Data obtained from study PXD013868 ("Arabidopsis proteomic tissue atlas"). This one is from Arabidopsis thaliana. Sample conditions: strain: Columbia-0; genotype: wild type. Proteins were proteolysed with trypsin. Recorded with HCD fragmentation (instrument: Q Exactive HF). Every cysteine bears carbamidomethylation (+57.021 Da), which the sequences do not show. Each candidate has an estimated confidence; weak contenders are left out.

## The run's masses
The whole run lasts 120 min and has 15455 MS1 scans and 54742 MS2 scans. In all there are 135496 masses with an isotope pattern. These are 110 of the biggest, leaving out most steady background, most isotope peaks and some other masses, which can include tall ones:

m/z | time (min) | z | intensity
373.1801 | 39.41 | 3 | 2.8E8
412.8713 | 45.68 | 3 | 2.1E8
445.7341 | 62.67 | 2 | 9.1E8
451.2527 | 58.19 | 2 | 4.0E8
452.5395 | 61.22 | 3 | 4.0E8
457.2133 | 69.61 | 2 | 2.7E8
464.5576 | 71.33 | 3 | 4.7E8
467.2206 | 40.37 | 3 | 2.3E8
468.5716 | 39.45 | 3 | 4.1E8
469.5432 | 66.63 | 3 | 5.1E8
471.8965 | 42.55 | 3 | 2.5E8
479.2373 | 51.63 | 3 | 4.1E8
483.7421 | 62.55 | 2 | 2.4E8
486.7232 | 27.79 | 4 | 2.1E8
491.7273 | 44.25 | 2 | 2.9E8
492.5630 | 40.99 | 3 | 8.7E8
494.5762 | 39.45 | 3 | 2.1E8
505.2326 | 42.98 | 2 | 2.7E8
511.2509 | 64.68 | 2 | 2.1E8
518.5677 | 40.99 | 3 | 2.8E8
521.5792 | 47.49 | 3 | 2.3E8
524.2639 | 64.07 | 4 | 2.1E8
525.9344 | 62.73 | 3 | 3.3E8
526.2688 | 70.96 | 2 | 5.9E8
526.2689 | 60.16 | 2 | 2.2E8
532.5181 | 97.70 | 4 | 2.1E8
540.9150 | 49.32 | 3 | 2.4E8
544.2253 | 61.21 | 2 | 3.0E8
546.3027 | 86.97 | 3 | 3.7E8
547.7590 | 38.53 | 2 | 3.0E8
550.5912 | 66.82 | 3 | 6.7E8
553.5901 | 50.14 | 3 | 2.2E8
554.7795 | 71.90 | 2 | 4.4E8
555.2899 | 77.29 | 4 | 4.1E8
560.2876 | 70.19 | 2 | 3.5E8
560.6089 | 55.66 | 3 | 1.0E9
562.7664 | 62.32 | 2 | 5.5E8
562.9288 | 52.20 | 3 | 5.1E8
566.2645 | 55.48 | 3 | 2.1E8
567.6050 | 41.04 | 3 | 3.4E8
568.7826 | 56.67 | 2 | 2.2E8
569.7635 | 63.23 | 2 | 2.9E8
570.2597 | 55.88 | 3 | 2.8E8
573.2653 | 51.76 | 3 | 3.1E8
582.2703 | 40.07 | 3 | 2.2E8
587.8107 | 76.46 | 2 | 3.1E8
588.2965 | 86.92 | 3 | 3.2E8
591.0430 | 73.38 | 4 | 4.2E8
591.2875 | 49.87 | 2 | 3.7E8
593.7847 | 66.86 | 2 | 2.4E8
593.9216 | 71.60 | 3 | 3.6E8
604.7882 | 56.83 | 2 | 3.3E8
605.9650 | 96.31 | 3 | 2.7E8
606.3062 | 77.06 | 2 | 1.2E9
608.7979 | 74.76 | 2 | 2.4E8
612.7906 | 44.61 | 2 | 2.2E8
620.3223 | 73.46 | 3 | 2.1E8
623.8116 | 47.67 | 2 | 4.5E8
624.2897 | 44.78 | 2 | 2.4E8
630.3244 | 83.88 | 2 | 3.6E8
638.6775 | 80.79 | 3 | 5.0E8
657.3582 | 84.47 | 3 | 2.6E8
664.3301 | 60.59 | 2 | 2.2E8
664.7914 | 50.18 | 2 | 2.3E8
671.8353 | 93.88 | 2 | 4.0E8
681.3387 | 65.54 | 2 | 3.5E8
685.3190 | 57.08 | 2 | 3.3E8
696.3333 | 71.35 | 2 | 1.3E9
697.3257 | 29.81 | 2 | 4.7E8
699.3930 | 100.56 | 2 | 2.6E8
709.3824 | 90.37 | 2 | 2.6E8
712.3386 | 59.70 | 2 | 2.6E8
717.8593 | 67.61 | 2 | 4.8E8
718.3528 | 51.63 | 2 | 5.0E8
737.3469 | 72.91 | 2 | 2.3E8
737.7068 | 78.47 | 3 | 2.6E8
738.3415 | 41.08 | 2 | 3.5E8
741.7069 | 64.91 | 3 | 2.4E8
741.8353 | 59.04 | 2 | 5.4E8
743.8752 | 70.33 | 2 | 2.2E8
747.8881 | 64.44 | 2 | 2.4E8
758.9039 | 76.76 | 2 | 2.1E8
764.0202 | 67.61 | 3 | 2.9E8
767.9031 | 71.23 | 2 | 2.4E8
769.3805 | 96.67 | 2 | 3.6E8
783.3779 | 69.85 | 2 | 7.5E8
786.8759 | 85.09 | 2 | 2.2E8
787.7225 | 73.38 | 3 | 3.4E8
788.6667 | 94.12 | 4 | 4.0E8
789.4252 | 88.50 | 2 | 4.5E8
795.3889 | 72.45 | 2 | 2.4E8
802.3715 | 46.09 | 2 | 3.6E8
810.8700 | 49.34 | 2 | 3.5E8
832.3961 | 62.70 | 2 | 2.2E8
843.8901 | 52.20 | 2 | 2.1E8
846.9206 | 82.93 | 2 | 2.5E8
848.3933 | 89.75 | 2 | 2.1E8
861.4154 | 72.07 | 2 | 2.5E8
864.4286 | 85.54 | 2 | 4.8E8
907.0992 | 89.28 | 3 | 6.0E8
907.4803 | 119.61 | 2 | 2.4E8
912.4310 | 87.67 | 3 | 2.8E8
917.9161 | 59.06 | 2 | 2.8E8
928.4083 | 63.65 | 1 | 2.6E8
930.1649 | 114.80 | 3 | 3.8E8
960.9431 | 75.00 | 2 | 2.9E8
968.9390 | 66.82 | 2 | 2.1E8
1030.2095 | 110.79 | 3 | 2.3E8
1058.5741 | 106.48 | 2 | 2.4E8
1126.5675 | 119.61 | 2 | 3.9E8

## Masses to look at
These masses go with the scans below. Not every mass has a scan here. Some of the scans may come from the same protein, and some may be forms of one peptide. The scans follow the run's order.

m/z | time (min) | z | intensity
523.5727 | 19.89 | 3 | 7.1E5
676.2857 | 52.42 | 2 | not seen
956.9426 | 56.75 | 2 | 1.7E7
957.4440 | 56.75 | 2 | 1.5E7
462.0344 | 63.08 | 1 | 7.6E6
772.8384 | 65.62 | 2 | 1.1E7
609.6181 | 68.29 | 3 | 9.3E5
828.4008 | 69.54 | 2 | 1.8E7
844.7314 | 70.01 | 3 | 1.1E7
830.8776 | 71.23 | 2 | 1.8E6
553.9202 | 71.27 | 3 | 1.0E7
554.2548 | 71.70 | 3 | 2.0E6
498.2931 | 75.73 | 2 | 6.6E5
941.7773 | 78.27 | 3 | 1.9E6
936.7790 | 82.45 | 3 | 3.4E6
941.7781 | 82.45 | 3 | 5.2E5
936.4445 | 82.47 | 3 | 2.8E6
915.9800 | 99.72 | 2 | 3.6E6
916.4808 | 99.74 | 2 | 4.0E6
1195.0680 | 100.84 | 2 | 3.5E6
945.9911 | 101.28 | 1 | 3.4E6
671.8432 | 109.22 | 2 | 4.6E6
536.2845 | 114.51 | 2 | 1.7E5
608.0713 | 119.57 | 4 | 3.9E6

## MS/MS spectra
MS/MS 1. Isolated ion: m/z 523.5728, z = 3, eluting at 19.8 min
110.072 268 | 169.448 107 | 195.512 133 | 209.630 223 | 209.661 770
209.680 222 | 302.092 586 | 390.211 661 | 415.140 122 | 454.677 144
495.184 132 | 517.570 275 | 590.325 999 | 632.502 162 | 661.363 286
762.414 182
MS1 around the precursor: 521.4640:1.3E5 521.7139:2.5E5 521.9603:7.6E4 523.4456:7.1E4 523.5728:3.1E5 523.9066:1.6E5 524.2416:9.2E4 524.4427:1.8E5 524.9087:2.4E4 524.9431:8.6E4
Best candidate: DSDGHGTHTASISAGR (probable, 90%)
From: Subtilisin-like protease SBT1.5 (SBT1.5, Q9LUM3)
Assignments:
590.325: y6
390.211: y4
661.363: y7
517.570: parent-H2O+++
110.072: immonium H
762.414: y8
454.677: b9++

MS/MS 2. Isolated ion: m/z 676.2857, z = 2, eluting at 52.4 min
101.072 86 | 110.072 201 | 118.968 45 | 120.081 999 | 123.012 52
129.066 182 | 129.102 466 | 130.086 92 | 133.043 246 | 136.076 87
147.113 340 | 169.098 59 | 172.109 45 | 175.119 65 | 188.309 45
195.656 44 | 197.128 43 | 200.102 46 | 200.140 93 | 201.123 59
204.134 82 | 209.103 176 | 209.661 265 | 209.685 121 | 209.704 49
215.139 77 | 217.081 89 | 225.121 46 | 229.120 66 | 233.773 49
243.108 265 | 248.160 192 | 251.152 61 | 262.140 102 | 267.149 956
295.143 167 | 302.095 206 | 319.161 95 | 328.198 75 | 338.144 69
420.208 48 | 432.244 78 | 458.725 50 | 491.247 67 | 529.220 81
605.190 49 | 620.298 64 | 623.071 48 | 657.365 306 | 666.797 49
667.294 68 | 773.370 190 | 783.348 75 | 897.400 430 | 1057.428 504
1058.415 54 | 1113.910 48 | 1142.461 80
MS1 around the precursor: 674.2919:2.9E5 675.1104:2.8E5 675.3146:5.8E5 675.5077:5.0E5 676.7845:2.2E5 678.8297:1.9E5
Best candidate: FFCGGYEATN[Deamidated]GK (confident, 98%)
From: Subtilisin-like protease SBT1.5 (SBT1.5, Q9LUM3)
Assignments:
120.081: immonium F
267.149: a2
1057.428: y10
129.102: y1-H2O
897.400: y9
147.113: y1
133.043: immonium C(cam)
295.143: b2
319.161: y3
130.086: y1-NH3
217.081: internal-TN[Deamidated]
136.076: immonium Y
204.134: y2
529.220: y10++
783.348: y7
491.247: y5
620.298: y6
420.208: y4

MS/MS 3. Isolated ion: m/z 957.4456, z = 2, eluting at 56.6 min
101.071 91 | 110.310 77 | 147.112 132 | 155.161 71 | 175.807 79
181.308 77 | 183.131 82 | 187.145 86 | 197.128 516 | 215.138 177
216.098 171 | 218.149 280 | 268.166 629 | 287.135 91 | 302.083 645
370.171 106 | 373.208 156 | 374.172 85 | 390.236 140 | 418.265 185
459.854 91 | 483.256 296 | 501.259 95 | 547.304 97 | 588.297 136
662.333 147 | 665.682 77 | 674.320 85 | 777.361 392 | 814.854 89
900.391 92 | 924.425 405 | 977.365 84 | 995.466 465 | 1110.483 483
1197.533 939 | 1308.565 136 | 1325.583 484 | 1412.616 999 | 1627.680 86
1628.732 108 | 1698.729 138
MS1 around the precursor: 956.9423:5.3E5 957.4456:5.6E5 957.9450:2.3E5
Best candidate: LTASQSQSDAFDDESLAK as its M+1 isotope (confident, 99%)
From: COP1-interacting protein 4.1 (CIP41, F4JHQ0)
Assignments:
1412.616: y13
1197.533: y11
268.166: b3-H2O
197.128: b2-H2O
1325.583: y12
1110.483: y10
995.466: y9
924.425: y8
777.361: y7
483.256: b5-H2O
218.149: y2
418.265: y4
215.138: b2
216.098: internal-SQ
373.208: b4
662.333: y6
1698.729: y16
1308.565: y12-NH3
588.297: b6
147.112: y1
547.304: y5
501.259: b5
900.391: y17++
101.071: immonium Q
287.135: internal-ASQ
1627.680: y15
187.145: a2

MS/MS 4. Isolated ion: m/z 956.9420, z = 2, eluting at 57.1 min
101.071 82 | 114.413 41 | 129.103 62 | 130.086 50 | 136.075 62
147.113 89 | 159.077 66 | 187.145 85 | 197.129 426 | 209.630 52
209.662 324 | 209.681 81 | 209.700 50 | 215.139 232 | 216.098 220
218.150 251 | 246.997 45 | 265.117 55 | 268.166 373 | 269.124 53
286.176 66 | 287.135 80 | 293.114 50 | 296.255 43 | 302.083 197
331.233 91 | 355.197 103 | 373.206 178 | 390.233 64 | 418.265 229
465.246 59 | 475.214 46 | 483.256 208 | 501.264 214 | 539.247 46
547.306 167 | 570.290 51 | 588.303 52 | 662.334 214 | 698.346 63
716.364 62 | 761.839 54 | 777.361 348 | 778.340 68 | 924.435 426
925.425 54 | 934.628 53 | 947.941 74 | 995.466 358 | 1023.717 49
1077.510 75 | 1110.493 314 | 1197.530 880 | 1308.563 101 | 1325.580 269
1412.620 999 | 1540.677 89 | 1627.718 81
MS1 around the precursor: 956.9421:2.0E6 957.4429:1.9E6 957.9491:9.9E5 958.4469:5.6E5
Best candidate: LTASQSQSDAFDDESLAK (confident, 99%)
From: COP1-interacting protein 4.1 (CIP41, F4JHQ0)
Assignments:
1412.620: y13
1197.530: y11
924.435: y8
197.129: b2-H2O
268.166: b3-H2O
995.466: y9
777.361: y7
1110.493: y10
1325.580: y12
218.150: y2
215.139: b2
418.265: y4
216.098: internal-SQ
662.334: y6
501.264: b5
483.256: b5-H2O
373.206: b4
547.306: y5
355.197: b4-H2O
1308.563: y12-NH3
331.233: y3
147.113: y1
1540.677: y14
187.145: a2
101.071: immonium Q
1627.718: y15
287.135: internal-ASQ
947.941: parent-H2O++
159.077: internal-AS
286.176: b3
698.346: b7-H2O
129.103: y1-H2O
716.364: b7
761.839: y14-H2O++
269.124: internal-ASQ-H2O
588.303: b6
570.290: b6-H2O
130.086: y1-NH3

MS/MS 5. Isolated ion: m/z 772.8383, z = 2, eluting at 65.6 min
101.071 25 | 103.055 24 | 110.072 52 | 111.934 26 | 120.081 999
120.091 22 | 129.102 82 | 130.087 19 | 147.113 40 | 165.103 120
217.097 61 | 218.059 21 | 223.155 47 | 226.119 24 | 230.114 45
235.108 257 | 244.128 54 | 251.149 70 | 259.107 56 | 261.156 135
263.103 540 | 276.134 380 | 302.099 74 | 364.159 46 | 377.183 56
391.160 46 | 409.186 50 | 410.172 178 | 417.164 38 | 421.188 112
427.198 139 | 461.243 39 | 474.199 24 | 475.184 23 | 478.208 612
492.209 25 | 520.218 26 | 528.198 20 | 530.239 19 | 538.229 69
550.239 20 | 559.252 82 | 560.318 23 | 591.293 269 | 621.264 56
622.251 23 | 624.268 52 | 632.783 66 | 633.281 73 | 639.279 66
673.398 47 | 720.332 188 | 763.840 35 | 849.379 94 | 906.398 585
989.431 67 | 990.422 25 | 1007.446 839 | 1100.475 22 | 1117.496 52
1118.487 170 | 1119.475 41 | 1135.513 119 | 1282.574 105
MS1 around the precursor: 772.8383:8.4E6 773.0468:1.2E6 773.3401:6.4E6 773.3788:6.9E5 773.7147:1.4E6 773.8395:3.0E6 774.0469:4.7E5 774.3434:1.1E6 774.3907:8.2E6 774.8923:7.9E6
Best candidate: FDFQTGEEIGCNK (confident, 99%)
From: Serine-threonine kinase receptor-associated protein (XIW1, Q9XI22)
Assignments:
120.081: immonium F
1007.446: y9
478.208: y4
906.398: y8
263.103: b2
276.134: internal-FQ
591.293: y5
235.108: a2
720.332: y6
410.172: b3
1118.487: y10-NH3
261.156: y2
1135.513: y10
421.188: y3
1282.574: y11
849.379: y7
559.252: y10-H2O++
129.102: y1-H2O
633.281: y11-NH3++
538.229: b4
989.431: y9-H2O
632.783: y11-H2O++
639.279: b5
621.264: b5-H2O
377.183: internal-FQT
244.128: y2-NH3
1117.496: y10-H2O
391.160: internal-DFQ
230.114: internal-QT
147.113: y1
417.164: internal-TGEE
763.840: parent-H2O++
520.218: b4-H2O
101.071: immonium Q
990.422: y9-NH3
492.209: internal-DFQT
622.251: b5-NH3
218.059: internal-GC
130.087: y1-NH3

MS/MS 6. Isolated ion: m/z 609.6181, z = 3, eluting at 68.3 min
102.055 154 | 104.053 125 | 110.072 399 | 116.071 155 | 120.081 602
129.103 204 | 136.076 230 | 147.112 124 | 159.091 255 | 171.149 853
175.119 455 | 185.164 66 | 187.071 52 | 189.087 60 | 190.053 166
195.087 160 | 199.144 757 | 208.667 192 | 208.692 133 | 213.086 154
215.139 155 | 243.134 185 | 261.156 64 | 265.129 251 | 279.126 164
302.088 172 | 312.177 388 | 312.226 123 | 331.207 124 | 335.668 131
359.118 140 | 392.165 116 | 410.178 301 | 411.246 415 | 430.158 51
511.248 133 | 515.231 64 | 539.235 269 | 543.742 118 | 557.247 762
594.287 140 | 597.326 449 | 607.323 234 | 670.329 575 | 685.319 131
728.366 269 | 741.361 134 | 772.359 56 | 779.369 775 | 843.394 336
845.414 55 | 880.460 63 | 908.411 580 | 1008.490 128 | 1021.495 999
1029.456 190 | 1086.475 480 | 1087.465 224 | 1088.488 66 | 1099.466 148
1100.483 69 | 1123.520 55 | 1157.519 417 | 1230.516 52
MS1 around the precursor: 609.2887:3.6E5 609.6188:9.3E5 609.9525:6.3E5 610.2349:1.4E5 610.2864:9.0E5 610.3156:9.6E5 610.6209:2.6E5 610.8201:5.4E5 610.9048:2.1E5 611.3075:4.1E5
Best candidate: HGNTFIAGGEDMWVHR (confident, 99%)
From: Serine-threonine kinase receptor-associated protein (XIW1, Q9XI22)
Assignments:
557.247: b5
120.081: immonium F
670.329: b6
1086.475: y9
175.119: y1
597.326: y4
1157.519: y10
411.246: y3
110.072: immonium H
312.177: y2
843.394: y6
410.178: b4
728.366: y5
539.235: b5-H2O
159.091: immonium W
1029.456: y8
279.126: b5++
195.087: b2
102.055: immonium E
1099.466: b11
359.118: internal-GGED
741.361: b7
335.668: b6++
104.053: immonium M
543.742: y9++
392.165: b4-H2O
515.231: y8++
1230.516: b12
187.071: internal-GE
Likely co-fragmented peptide: VVLEGDFEGVR/2 at m/z 610.32, with b2 199.144, b3 312.226, y3 331.207, y7 779.369, y8 908.411, y9 1021.495

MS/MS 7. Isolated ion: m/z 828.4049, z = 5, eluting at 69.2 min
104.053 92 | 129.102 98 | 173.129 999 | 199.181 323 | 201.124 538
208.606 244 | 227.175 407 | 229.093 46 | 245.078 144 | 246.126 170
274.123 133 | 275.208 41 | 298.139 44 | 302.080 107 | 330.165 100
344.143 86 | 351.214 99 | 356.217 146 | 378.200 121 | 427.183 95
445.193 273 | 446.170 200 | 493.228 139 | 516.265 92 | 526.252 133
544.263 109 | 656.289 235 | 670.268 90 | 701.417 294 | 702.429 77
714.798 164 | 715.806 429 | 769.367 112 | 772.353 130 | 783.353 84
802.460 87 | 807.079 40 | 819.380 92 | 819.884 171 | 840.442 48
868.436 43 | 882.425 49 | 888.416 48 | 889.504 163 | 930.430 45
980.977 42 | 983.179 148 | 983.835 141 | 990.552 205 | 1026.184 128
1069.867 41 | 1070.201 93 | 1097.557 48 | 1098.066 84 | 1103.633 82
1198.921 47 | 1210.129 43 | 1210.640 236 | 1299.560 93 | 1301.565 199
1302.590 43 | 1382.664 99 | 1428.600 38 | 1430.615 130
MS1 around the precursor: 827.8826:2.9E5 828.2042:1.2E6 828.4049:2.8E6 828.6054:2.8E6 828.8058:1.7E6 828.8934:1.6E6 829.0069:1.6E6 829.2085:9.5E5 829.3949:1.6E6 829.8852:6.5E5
Best candidate: TVEDVGTNNMETDTLVSHPENHLVANSELTSTPVTEKK as its M+1 isotope (possible, 45%) or TVEDVGTNNMETDTLVSHPEN[Deamidated]HLVANSELTSTPVTEKK (unlikely, 20%) or TVEDVGTNNMETDTLVSHPENHLVAN[Deamidated]SELTSTPVTEKK (unlikely, 20%)
The 1 Da shift has two readings: isotope or deamidation.
From: COP1-interacting protein 4.1 (CIP41, F4JHQ0)
Assignments (best match):
173.129: a2
201.124: b2
701.417: y6
445.193: b4
990.552: y9
889.504: y8
983.179: y27+++
526.252: b5-H2O
1026.184: y28+++
544.263: b5
330.165: b3
351.214: y6++
129.102: y1-H2O
427.183: b4-H2O
1070.201: y29+++ 13C
516.265: a5
104.053: immonium M
802.460: y7
344.143: internal-VED
1098.066: y20++ 13C
1103.633: y10
1097.557: y20++
930.430: b9
275.208: y2
1069.867: y29+++

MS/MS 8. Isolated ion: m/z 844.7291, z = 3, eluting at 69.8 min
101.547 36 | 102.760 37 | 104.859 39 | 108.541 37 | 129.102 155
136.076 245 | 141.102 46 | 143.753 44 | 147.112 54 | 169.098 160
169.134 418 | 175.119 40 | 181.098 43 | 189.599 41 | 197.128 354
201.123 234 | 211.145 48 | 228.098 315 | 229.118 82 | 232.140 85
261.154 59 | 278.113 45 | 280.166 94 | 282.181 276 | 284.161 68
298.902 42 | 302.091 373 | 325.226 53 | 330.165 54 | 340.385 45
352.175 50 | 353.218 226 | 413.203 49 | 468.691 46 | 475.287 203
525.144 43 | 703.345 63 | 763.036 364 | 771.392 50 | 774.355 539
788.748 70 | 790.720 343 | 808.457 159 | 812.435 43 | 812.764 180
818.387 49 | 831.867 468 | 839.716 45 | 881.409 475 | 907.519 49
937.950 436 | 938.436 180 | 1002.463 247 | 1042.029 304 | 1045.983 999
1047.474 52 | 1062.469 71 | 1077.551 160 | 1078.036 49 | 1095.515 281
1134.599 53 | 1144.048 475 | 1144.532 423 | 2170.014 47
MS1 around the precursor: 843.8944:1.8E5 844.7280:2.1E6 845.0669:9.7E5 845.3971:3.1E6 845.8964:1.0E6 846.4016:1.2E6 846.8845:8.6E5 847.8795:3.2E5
Best candidate: GSTPVSELVDGQITSQDDERGEGR (confident, 99%)
From: COP1-interacting protein 4.1 (CIP41, F4JHQ0)
Assignments:
1045.983: y19++
774.355: y14++
881.409: y16++
1144.048: y21++
831.867: y15++
937.950: y17++
169.134: internal-PV-CO
763.036: y21+++
197.128: internal-PV
228.098: b3-H2O
1095.515: y20++
1002.463: y18++
232.140: y2
284.161: internal-PVS
703.345: y6
330.165: internal-SEL
352.175: y6++
771.392: b8
413.203: internal-PVSE
818.387: y7
181.098: y3++
175.119: y1

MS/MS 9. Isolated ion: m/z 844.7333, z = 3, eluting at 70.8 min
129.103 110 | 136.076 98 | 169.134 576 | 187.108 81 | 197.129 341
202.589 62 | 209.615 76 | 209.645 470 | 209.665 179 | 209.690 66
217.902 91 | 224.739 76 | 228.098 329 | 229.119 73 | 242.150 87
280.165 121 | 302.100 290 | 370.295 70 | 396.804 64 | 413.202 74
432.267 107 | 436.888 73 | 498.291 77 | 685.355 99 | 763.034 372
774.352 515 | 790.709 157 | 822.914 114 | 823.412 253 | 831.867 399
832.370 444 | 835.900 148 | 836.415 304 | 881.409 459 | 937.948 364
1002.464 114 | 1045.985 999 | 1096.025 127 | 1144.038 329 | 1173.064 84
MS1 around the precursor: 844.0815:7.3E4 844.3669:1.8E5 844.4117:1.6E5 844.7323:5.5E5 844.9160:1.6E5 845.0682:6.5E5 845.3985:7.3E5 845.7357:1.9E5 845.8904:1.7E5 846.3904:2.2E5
Same precursor as scan 8. Recurring here: that scan's y14++, y15++, y16++, y17++, y18++, y19++, y21++ and y21+++.
Best candidate: GSTPVSELVDGQITSQDDERGEGR (probable, 90%)
From: COP1-interacting protein 4.1 (CIP41, F4JHQ0)
Assignments:
1045.985: y19++
774.352: y14++
881.409: y16++
832.370: y15++ 13C
831.867: y15++
763.034: y21+++
937.948: y17++
1144.038: y21++
228.098: b3-H2O
1002.464: y18++
413.202: internal-PVSE

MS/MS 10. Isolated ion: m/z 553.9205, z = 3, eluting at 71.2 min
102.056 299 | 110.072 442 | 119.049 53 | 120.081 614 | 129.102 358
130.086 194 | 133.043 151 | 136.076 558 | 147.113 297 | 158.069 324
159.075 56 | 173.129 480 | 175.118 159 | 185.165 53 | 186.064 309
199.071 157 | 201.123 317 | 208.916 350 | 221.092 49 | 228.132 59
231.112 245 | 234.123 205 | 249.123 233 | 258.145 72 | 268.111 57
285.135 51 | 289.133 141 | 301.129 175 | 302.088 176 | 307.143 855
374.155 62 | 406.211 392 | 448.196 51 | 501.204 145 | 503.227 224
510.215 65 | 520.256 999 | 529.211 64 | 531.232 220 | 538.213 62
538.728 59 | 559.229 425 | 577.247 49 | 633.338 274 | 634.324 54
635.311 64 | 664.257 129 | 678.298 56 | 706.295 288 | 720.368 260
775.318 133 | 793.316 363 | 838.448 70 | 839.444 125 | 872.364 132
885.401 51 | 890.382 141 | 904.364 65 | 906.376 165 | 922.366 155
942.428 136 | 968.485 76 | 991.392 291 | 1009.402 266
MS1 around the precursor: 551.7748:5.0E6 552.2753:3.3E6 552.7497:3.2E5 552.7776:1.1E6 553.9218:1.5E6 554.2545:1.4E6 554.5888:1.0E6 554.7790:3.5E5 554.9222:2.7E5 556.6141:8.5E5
Best candidate: EFYHFSESLNVCK (confident, 99%)
From: COP1-interacting protein 4.1 (CIP41, F4JHQ0)
Assignments:
520.256: y4
307.143: y2
120.081: immonium F
136.076: immonium Y
173.129: internal-SL-CO
110.072: immonium H
559.229: b4-H2O
406.211: y3
793.316: b6-H2O
129.102: y1-H2O
201.123: internal-SL
102.056: a1
147.113: y1
706.295: b5-H2O
633.338: y5
1009.402: b8-H2O
720.368: y6
249.123: a2
503.227: y4-NH3
130.086: y1-NH3
301.129: internal-YH
922.366: b7-H2O
133.043: immonium C(cam)
289.133: y2-H2O
228.132: internal-LN
448.196: internal-FYH
285.135: internal-HF
577.247: b4

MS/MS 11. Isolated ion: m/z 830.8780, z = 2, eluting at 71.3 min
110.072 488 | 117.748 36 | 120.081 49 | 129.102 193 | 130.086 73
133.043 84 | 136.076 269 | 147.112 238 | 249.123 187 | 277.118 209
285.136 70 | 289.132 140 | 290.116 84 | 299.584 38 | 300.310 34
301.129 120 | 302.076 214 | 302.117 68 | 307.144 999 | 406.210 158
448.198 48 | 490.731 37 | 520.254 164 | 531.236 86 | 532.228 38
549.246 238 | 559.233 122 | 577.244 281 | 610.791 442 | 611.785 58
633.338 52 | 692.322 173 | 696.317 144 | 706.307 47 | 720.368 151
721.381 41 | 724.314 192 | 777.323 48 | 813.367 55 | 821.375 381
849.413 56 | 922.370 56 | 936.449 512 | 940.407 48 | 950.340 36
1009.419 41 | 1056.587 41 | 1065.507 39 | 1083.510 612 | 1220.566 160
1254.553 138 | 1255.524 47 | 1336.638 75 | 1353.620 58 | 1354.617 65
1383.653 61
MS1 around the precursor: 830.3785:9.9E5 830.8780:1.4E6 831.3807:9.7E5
Best candidate: EFYHFSESLNVCK as its M+1 isotope (confident, 99%)
From: COP1-interacting protein 4.1 (CIP41, F4JHQ0)
Assignments:
307.144: y2
1083.510: y9
936.449: y8
110.072: immonium H
610.791: y10++
821.375: parent-H2O++
577.244: b4
136.076: immonium Y
147.112: y1
549.246: a4
277.118: b2
129.102: y1-H2O
724.314: b5
249.123: a2
692.322: y11++
520.254: y4
1220.566: y10
406.210: y3
720.368: y6
696.317: a5
289.132: y2-H2O
1254.553: b10
559.233: b4-H2O
301.129: internal-YH
290.116: y2-NH3
133.043: immonium C(cam)
130.086: y1-NH3
285.136: internal-HF
1354.617: b11 13C
1383.653: y11
1353.620: b11
849.413: y7
922.370: b7-H2O
633.338: y5
120.081: immonium F
448.198: internal-FYH
706.307: b5-H2O
1009.419: b8-H2O
1065.507: y9-H2O

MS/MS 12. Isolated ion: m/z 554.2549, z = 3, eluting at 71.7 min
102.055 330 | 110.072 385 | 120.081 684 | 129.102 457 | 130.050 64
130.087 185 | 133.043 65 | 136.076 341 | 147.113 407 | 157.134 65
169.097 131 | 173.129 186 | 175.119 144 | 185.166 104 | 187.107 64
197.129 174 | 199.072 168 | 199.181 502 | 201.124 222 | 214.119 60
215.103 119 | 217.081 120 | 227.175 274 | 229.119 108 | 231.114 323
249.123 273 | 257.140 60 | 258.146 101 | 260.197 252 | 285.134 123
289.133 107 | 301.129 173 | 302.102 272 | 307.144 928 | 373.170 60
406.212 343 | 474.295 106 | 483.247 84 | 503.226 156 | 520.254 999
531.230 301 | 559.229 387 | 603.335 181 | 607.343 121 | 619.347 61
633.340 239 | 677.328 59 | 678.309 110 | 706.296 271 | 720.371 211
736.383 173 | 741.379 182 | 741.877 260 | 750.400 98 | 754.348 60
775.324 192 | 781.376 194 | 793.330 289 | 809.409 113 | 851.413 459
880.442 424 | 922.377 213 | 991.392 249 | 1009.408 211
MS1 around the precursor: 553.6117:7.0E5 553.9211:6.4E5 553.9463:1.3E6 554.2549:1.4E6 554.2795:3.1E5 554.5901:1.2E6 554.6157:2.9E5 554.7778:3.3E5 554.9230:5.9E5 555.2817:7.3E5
Best candidate: EFYHFSESLNVCK as its M+1 isotope (confident, 99%)
From: COP1-interacting protein 4.1 (CIP41, F4JHQ0)
Assignments:
520.254: y4
307.144: y2
120.081: immonium F
129.102: y1-H2O
147.113: y1
559.229: b4-H2O
110.072: immonium H
406.212: y3
136.076: immonium Y
102.055: a1
793.330: b6-H2O
249.123: a2
706.296: b5-H2O
633.340: y5
201.124: internal-SL
922.377: b7-H2O
1009.408: b8-H2O
720.371: y6
173.129: internal-SL-CO
130.087: y1-NH3
301.129: internal-YH
199.072: internal-SE-H2O
503.226: y4-NH3
285.134: internal-HF
217.081: internal-SE
289.133: y2-H2O
133.043: immonium C(cam)
214.119: internal-NV
257.140: internal-HF-CO

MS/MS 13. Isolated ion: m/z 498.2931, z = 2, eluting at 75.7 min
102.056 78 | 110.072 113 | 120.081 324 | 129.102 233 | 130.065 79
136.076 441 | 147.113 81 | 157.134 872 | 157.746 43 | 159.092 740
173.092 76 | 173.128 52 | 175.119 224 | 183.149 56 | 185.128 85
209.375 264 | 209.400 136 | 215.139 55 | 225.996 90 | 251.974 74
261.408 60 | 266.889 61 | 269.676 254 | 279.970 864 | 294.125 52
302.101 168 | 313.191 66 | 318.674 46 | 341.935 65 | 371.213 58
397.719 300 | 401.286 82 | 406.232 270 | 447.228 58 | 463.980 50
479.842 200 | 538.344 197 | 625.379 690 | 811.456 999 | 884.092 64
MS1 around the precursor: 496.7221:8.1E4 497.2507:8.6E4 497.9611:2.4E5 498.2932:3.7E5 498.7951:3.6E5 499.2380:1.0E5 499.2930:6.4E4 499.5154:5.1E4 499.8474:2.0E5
Best candidate: AIWSHLLR (confident, 99%)
From: Sterol 14-demethylase (CYP51G1, Q9SAA9)
Assignments:
811.456: y6
157.134: a2
159.092: immonium W
625.379: y5
397.719: y6-NH3++
406.232: y6++
269.676: y4++
175.119: y1
538.344: y4
110.072: immonium H
185.128: b2
401.286: y3
313.191: y5++

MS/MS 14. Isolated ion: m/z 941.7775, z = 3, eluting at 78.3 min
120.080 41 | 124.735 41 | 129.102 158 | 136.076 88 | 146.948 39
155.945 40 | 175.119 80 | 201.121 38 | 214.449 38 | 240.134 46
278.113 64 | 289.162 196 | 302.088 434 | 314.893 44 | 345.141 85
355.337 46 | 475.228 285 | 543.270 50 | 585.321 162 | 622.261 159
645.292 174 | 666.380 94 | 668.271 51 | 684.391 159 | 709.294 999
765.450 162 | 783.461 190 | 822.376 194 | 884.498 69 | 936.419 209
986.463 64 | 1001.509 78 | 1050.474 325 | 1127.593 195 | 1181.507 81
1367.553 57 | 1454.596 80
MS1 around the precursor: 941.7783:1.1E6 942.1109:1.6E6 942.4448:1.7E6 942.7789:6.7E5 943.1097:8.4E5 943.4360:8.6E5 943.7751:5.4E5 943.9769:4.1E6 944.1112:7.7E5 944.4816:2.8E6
Best candidate: EKLDVVVTGADIESGEMNNISM[Oxidation]GENR (confident, 99%)
From: COP1-interacting protein 4.1 (CIP41, F4JHQ0)
Assignments:
709.294: y6
475.228: y4
936.419: y8
289.162: y2
1127.593: b11
822.376: y7
783.461: b7
645.292: y6-CH4SO
585.321: b5
765.450: b7-H2O
684.391: b6
622.261: y5
666.380: b6-H2O
345.141: internal-TGAD
1181.507: y10
175.119: y1
1454.596: y13
986.463: y9-CH4SO
1367.553: y12
240.134: b2-H2O

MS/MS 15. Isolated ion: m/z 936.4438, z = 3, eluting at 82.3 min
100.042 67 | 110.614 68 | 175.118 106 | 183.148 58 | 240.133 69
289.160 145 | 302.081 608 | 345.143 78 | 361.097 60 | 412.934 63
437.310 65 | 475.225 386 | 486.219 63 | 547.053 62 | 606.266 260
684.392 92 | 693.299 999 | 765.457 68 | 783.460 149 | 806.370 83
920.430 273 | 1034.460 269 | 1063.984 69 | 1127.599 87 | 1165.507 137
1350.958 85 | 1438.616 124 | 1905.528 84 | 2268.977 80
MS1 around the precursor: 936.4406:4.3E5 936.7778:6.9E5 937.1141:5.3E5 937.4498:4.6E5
Compared with scan 14, this peptide measures about 16.00 Da lighter. The peaks in common include scan 14's b6, b7, b11, y1, y2 and y4. Shifted by that mass: that scan's y5 to 606.266, y6 to 693.299, y7 to 806.370, y8 to 920.430, y10 to 1165.507.
Best candidate: EKLDVVVTGADIESGEMNNISMGENR (confident, 99%)
From: COP1-interacting protein 4.1 (CIP41, F4JHQ0)
Assignments:
693.299: y6
475.225: y4
920.430: y8
1034.460: y9
606.266: y5
783.460: b7
289.160: y2
1165.507: y10
1438.616: y13
175.118: y1
684.392: b6
1127.599: b11
806.370: y7
345.143: internal-TGAD
240.133: b2-H2O
765.457: b7-H2O

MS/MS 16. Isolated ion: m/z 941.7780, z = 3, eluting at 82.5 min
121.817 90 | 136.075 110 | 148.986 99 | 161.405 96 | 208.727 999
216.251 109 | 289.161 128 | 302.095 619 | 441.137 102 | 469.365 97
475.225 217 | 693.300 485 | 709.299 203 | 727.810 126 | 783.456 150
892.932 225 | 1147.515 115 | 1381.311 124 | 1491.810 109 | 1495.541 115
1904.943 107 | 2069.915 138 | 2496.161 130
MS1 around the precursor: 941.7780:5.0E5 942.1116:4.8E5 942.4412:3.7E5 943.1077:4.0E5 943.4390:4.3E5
The same precursor as scan 14, but 4 min later. A modification may sit on another residue here, which would move the fragments between the two sites. Recurring here: scan 14's b7, y2 and y4.
Best candidate: EKLDVVVTGADIESGEM[Oxidation]NNISMGENR (possible, 55%) or EKLDVVVTGADIESGEMNNISM[Oxidation]GENR (unlikely, 5%)
The doubt is over which residue is modified.
From: COP1-interacting protein 4.1 (CIP41, F4JHQ0), if the peptide is right
Assignments (best match):
693.300: y6
475.225: y4
783.456: b7
289.161: y2
727.810: y13++

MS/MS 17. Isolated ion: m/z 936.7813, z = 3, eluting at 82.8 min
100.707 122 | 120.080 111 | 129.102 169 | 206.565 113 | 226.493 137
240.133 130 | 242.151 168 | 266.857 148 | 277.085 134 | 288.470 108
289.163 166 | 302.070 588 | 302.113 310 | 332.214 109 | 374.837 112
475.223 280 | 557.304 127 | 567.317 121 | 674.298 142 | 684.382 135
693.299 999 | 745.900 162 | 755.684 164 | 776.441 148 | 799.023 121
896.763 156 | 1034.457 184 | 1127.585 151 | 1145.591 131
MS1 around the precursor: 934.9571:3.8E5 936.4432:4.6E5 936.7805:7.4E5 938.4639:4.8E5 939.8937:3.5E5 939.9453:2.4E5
Best candidate: EKLDVVVTGADIESGEMNNISMGENR as its M+1 isotope (possible, 60%)
From: COP1-interacting protein 4.1 (CIP41, F4JHQ0), if the peptide is right
Assignments:
693.299: y6
475.223: y4
1034.457: y9
289.163: y2
1127.585: b11
684.382: b6
240.133: b2-H2O
567.317: b5-H2O

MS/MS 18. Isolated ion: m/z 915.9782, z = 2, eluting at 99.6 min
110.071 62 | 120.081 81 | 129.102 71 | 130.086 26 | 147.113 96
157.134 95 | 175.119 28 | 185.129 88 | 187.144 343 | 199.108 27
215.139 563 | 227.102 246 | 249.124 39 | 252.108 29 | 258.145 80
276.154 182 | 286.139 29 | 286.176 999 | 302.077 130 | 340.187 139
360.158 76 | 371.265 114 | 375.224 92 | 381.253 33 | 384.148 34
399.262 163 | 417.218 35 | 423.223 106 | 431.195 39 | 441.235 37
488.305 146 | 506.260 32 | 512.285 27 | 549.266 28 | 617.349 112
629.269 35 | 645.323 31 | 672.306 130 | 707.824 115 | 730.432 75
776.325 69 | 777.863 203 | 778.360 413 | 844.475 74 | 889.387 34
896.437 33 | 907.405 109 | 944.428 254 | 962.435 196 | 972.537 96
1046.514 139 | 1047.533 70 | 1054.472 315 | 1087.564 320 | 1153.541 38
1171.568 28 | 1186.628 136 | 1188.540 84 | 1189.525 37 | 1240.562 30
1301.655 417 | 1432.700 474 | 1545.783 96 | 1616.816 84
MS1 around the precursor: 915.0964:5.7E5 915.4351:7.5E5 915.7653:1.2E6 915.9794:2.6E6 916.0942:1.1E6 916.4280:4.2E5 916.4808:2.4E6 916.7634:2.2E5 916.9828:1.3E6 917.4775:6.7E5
Best candidate: TLAIMDVDQNLELVEK (confident, 99%)
From: COP1-interacting protein 4.1 (CIP41, F4JHQ0)
Assignments:
286.176: b3
215.139: b2
1432.700: y12
1301.655: y11
187.144: a2
1087.564: y9
276.154: y2
399.262: b4
488.305: y4
1186.628: y10
371.265: a4
617.349: y5
147.113: y1
972.537: y8
1545.783: y13
157.134: internal-LA-CO
375.224: y3
185.129: internal-LA
1616.816: y14
258.145: y2-H2O
360.158: internal-IMD
730.432: y6
844.475: y7
129.102: y1-H2O
431.195: internal-AIMD
381.253: b4-H2O
645.323: b6
512.285: b5-H2O
130.086: y1-NH3

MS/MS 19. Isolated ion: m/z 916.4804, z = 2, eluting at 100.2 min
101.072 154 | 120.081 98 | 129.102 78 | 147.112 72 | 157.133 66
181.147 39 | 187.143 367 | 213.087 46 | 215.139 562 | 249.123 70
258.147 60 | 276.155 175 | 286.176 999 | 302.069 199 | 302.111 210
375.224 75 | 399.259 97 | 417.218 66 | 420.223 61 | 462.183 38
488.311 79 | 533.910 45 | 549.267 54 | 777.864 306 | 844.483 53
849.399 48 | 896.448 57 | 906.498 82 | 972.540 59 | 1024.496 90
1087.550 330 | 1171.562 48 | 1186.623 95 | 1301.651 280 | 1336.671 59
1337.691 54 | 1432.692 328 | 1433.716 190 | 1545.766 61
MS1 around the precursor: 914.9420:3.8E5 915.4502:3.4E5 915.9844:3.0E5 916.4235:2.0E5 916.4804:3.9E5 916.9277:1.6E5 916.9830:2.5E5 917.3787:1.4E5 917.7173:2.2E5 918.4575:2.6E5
Best candidate: TLAIMDVDQNLELVEK as its M+1 isotope (confident, 99%)
From: COP1-interacting protein 4.1 (CIP41, F4JHQ0)
Assignments:
286.176: b3
215.139: b2
187.143: a2
1087.550: y9
1432.692: y12
1301.651: y11
276.155: y2
101.072: immonium Q
399.259: b4
1186.623: y10
488.311: y4
129.102: y1-H2O
375.224: y3
147.112: y1
1545.766: y13
258.147: y2-H2O
972.540: y8
844.483: y7

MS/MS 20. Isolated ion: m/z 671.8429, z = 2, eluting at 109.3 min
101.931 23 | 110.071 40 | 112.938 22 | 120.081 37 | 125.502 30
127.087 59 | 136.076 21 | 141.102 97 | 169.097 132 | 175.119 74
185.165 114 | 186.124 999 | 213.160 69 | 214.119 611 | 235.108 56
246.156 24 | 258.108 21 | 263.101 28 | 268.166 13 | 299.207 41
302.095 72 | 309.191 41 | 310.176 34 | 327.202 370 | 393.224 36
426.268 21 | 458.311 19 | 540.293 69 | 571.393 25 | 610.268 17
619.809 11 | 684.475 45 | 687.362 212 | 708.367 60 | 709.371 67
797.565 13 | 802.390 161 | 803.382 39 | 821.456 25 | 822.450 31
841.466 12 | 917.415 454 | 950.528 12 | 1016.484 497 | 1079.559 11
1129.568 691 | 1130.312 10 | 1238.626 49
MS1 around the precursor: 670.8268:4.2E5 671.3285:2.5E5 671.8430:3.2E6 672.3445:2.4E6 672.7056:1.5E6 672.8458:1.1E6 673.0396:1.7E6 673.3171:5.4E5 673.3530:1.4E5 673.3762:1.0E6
Best candidate: NVLVDDFFFAR (confident, 99%)
From: Putative kinase-like protein TMKL1 (TMKL1, P33543)
Assignments:
186.124: a2
1129.568: y9
214.119: b2
1016.484: y8
917.415: y7
327.202: b3
687.362: y5
802.390: y6
185.165: internal-VL-CO
175.119: y1
540.293: y4
213.160: internal-VL
235.108: internal-DF-CO
309.191: b3-H2O
299.207: a3
120.081: immonium F
393.224: y3
310.176: b3-NH3
263.101: internal-DF
246.156: y2
426.268: b4

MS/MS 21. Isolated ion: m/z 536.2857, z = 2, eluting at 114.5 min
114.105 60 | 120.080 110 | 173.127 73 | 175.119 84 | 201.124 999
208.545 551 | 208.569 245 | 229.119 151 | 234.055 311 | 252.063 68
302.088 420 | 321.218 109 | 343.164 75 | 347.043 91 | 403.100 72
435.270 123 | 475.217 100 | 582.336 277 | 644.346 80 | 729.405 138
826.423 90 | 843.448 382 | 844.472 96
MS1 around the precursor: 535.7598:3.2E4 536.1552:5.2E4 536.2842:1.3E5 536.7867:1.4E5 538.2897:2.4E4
Best candidate: DLNFFIFR (confident, 99%)
From: ATP-dependent RNA helicase DEAH11, chloroplastic (At4g01020, P0CE10) (or a close relative)
Assignments:
201.124: a2
843.448: y6
582.336: y4
229.119: b2
729.405: y5
435.270: y3
120.080: immonium F
826.423: y6-NH3
175.119: y1
343.164: b3

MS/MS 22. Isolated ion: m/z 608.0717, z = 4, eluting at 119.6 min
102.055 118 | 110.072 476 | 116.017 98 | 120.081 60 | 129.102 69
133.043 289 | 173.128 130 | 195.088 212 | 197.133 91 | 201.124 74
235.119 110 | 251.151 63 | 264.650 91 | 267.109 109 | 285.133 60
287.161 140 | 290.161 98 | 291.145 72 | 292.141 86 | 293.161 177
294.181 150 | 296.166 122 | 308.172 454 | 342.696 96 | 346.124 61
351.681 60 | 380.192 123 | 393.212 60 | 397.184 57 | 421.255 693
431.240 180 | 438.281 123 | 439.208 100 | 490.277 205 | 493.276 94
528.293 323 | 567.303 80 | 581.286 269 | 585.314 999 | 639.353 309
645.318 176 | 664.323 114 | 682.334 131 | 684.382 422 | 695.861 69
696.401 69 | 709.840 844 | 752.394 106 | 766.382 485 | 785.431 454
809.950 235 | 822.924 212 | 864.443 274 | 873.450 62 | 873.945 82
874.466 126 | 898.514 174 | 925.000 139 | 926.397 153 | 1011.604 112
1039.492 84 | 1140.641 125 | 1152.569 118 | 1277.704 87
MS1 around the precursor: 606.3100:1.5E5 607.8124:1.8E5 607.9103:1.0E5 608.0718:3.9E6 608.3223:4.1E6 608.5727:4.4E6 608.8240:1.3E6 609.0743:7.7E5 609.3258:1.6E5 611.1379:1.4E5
Best candidate: HGIICTEDLIHEILTVGPHFK (confident, 99%)
From: Large ribosomal subunit protein uL30y (RPL7B, P60040)
Assignments:
585.314: y5
709.840: b12++
421.255: b4
766.382: b13++
110.072: immonium H
308.172: b3
785.431: y7
684.382: y6
528.293: y4
639.353: y11++
133.043: immonium C(cam)
864.443: b15-H2O++
581.286: b5
809.950: y14++
195.088: b2
822.924: b14++
431.240: y3
293.161: y5++
645.318: b11++
898.514: y8
926.397: b8
294.181: y2
925.000: y16++
682.334: b6
173.128: internal-TV-CO
874.466: y15++
1140.641: y10
380.192: internal-IHE
102.055: immonium E
1152.569: b10
664.323: b6-H2O
1011.604: y9
235.119: internal-PH
267.109: internal-HE
439.208: internal-GPHF
290.161: b3-H2O
342.696: y6++
493.276: internal-LIHE
264.650: y4++
1277.704: y11
292.141: internal-GPH
1039.492: b9
873.945: b15++ 13C
201.124: internal-TV
291.145: b5++
129.102: y1-H2O
251.151: internal-IH
873.450: b15++
346.124: internal-TED
120.081: immonium F
285.133: internal-HF
397.184: b7-H2O++

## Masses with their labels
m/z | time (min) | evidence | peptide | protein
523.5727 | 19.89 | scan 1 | DSDGHGTHTASISAGR | SBT1.5
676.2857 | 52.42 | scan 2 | FFCGGYEATN[Deamidated]GK | SBT1.5
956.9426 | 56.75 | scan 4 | LTASQSQSDAFDDESLAK | CIP41
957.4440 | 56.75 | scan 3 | LTASQSQSDAFDDESLAK as its M+1 isotope | CIP41
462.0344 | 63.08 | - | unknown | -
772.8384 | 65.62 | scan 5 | FDFQTGEEIGCNK | XIW1
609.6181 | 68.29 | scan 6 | HGNTFIAGGEDMWVHR | XIW1
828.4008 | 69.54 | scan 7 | TVEDVGTNNMETDTLVSHPENHLVANSELTSTPVTEKK as its M+1 isotope (uncertain) | CIP41
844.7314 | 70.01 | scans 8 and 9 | GSTPVSELVDGQITSQDDERGEGR | CIP41
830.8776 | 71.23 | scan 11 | EFYHFSESLNVCK as its M+1 isotope | CIP41
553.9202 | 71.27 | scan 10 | EFYHFSESLNVCK | CIP41
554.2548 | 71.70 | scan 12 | EFYHFSESLNVCK as its M+1 isotope | CIP41
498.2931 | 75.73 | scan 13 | AIWSHLLR | CYP51G1
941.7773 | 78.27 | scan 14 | EKLDVVVTGADIESGEMNNISM[Oxidation]GENR | CIP41
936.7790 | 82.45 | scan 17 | EKLDVVVTGADIESGEMNNISMGENR as its M+1 isotope (uncertain) | CIP41, if the peptide is right
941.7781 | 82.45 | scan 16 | EKLDVVVTGADIESGEM[Oxidation]NNISMGENR (uncertain) | CIP41, if the peptide is right
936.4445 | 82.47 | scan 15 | EKLDVVVTGADIESGEMNNISMGENR | CIP41
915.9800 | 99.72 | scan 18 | TLAIMDVDQNLELVEK | CIP41
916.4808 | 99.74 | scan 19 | TLAIMDVDQNLELVEK as its M+1 isotope | CIP41
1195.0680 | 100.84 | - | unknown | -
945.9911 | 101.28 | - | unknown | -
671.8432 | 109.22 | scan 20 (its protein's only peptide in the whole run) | NVLVDDFFFAR | TMKL1 (rests on one peptide)
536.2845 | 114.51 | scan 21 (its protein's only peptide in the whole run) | DLNFFIFR | At4g01020 (or a close relative) (rests on one peptide)
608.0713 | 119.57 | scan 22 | HGIICTEDLIHEILTVGPHFK | RPL7B

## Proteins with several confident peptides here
- Scans 1 and 2: 2 peptides of Subtilisin-like protease SBT1.5 (SBT1.5, Q9LUM3). These scans cover residues 183-194 and 206-221 of its 775 residues.
- Scans 3, 4, 7, 8, 9, 10, 11, 12, 14, 15, 18 and 19: 6 peptides of COP1-interacting protein 4.1 (CIP41, F4JHQ0). These scans cover residues 68-80, 103-118, 191-216, 289-312, 422-459 and 1106-1123 of its 1133 residues. Scans 16 and 17 may belong here too.
- Scans 5 and 6: 2 peptides of Serine-threonine kinase receptor-associated protein (XIW1, Q9XI22). These scans cover residues 234-262 of its 333 residues.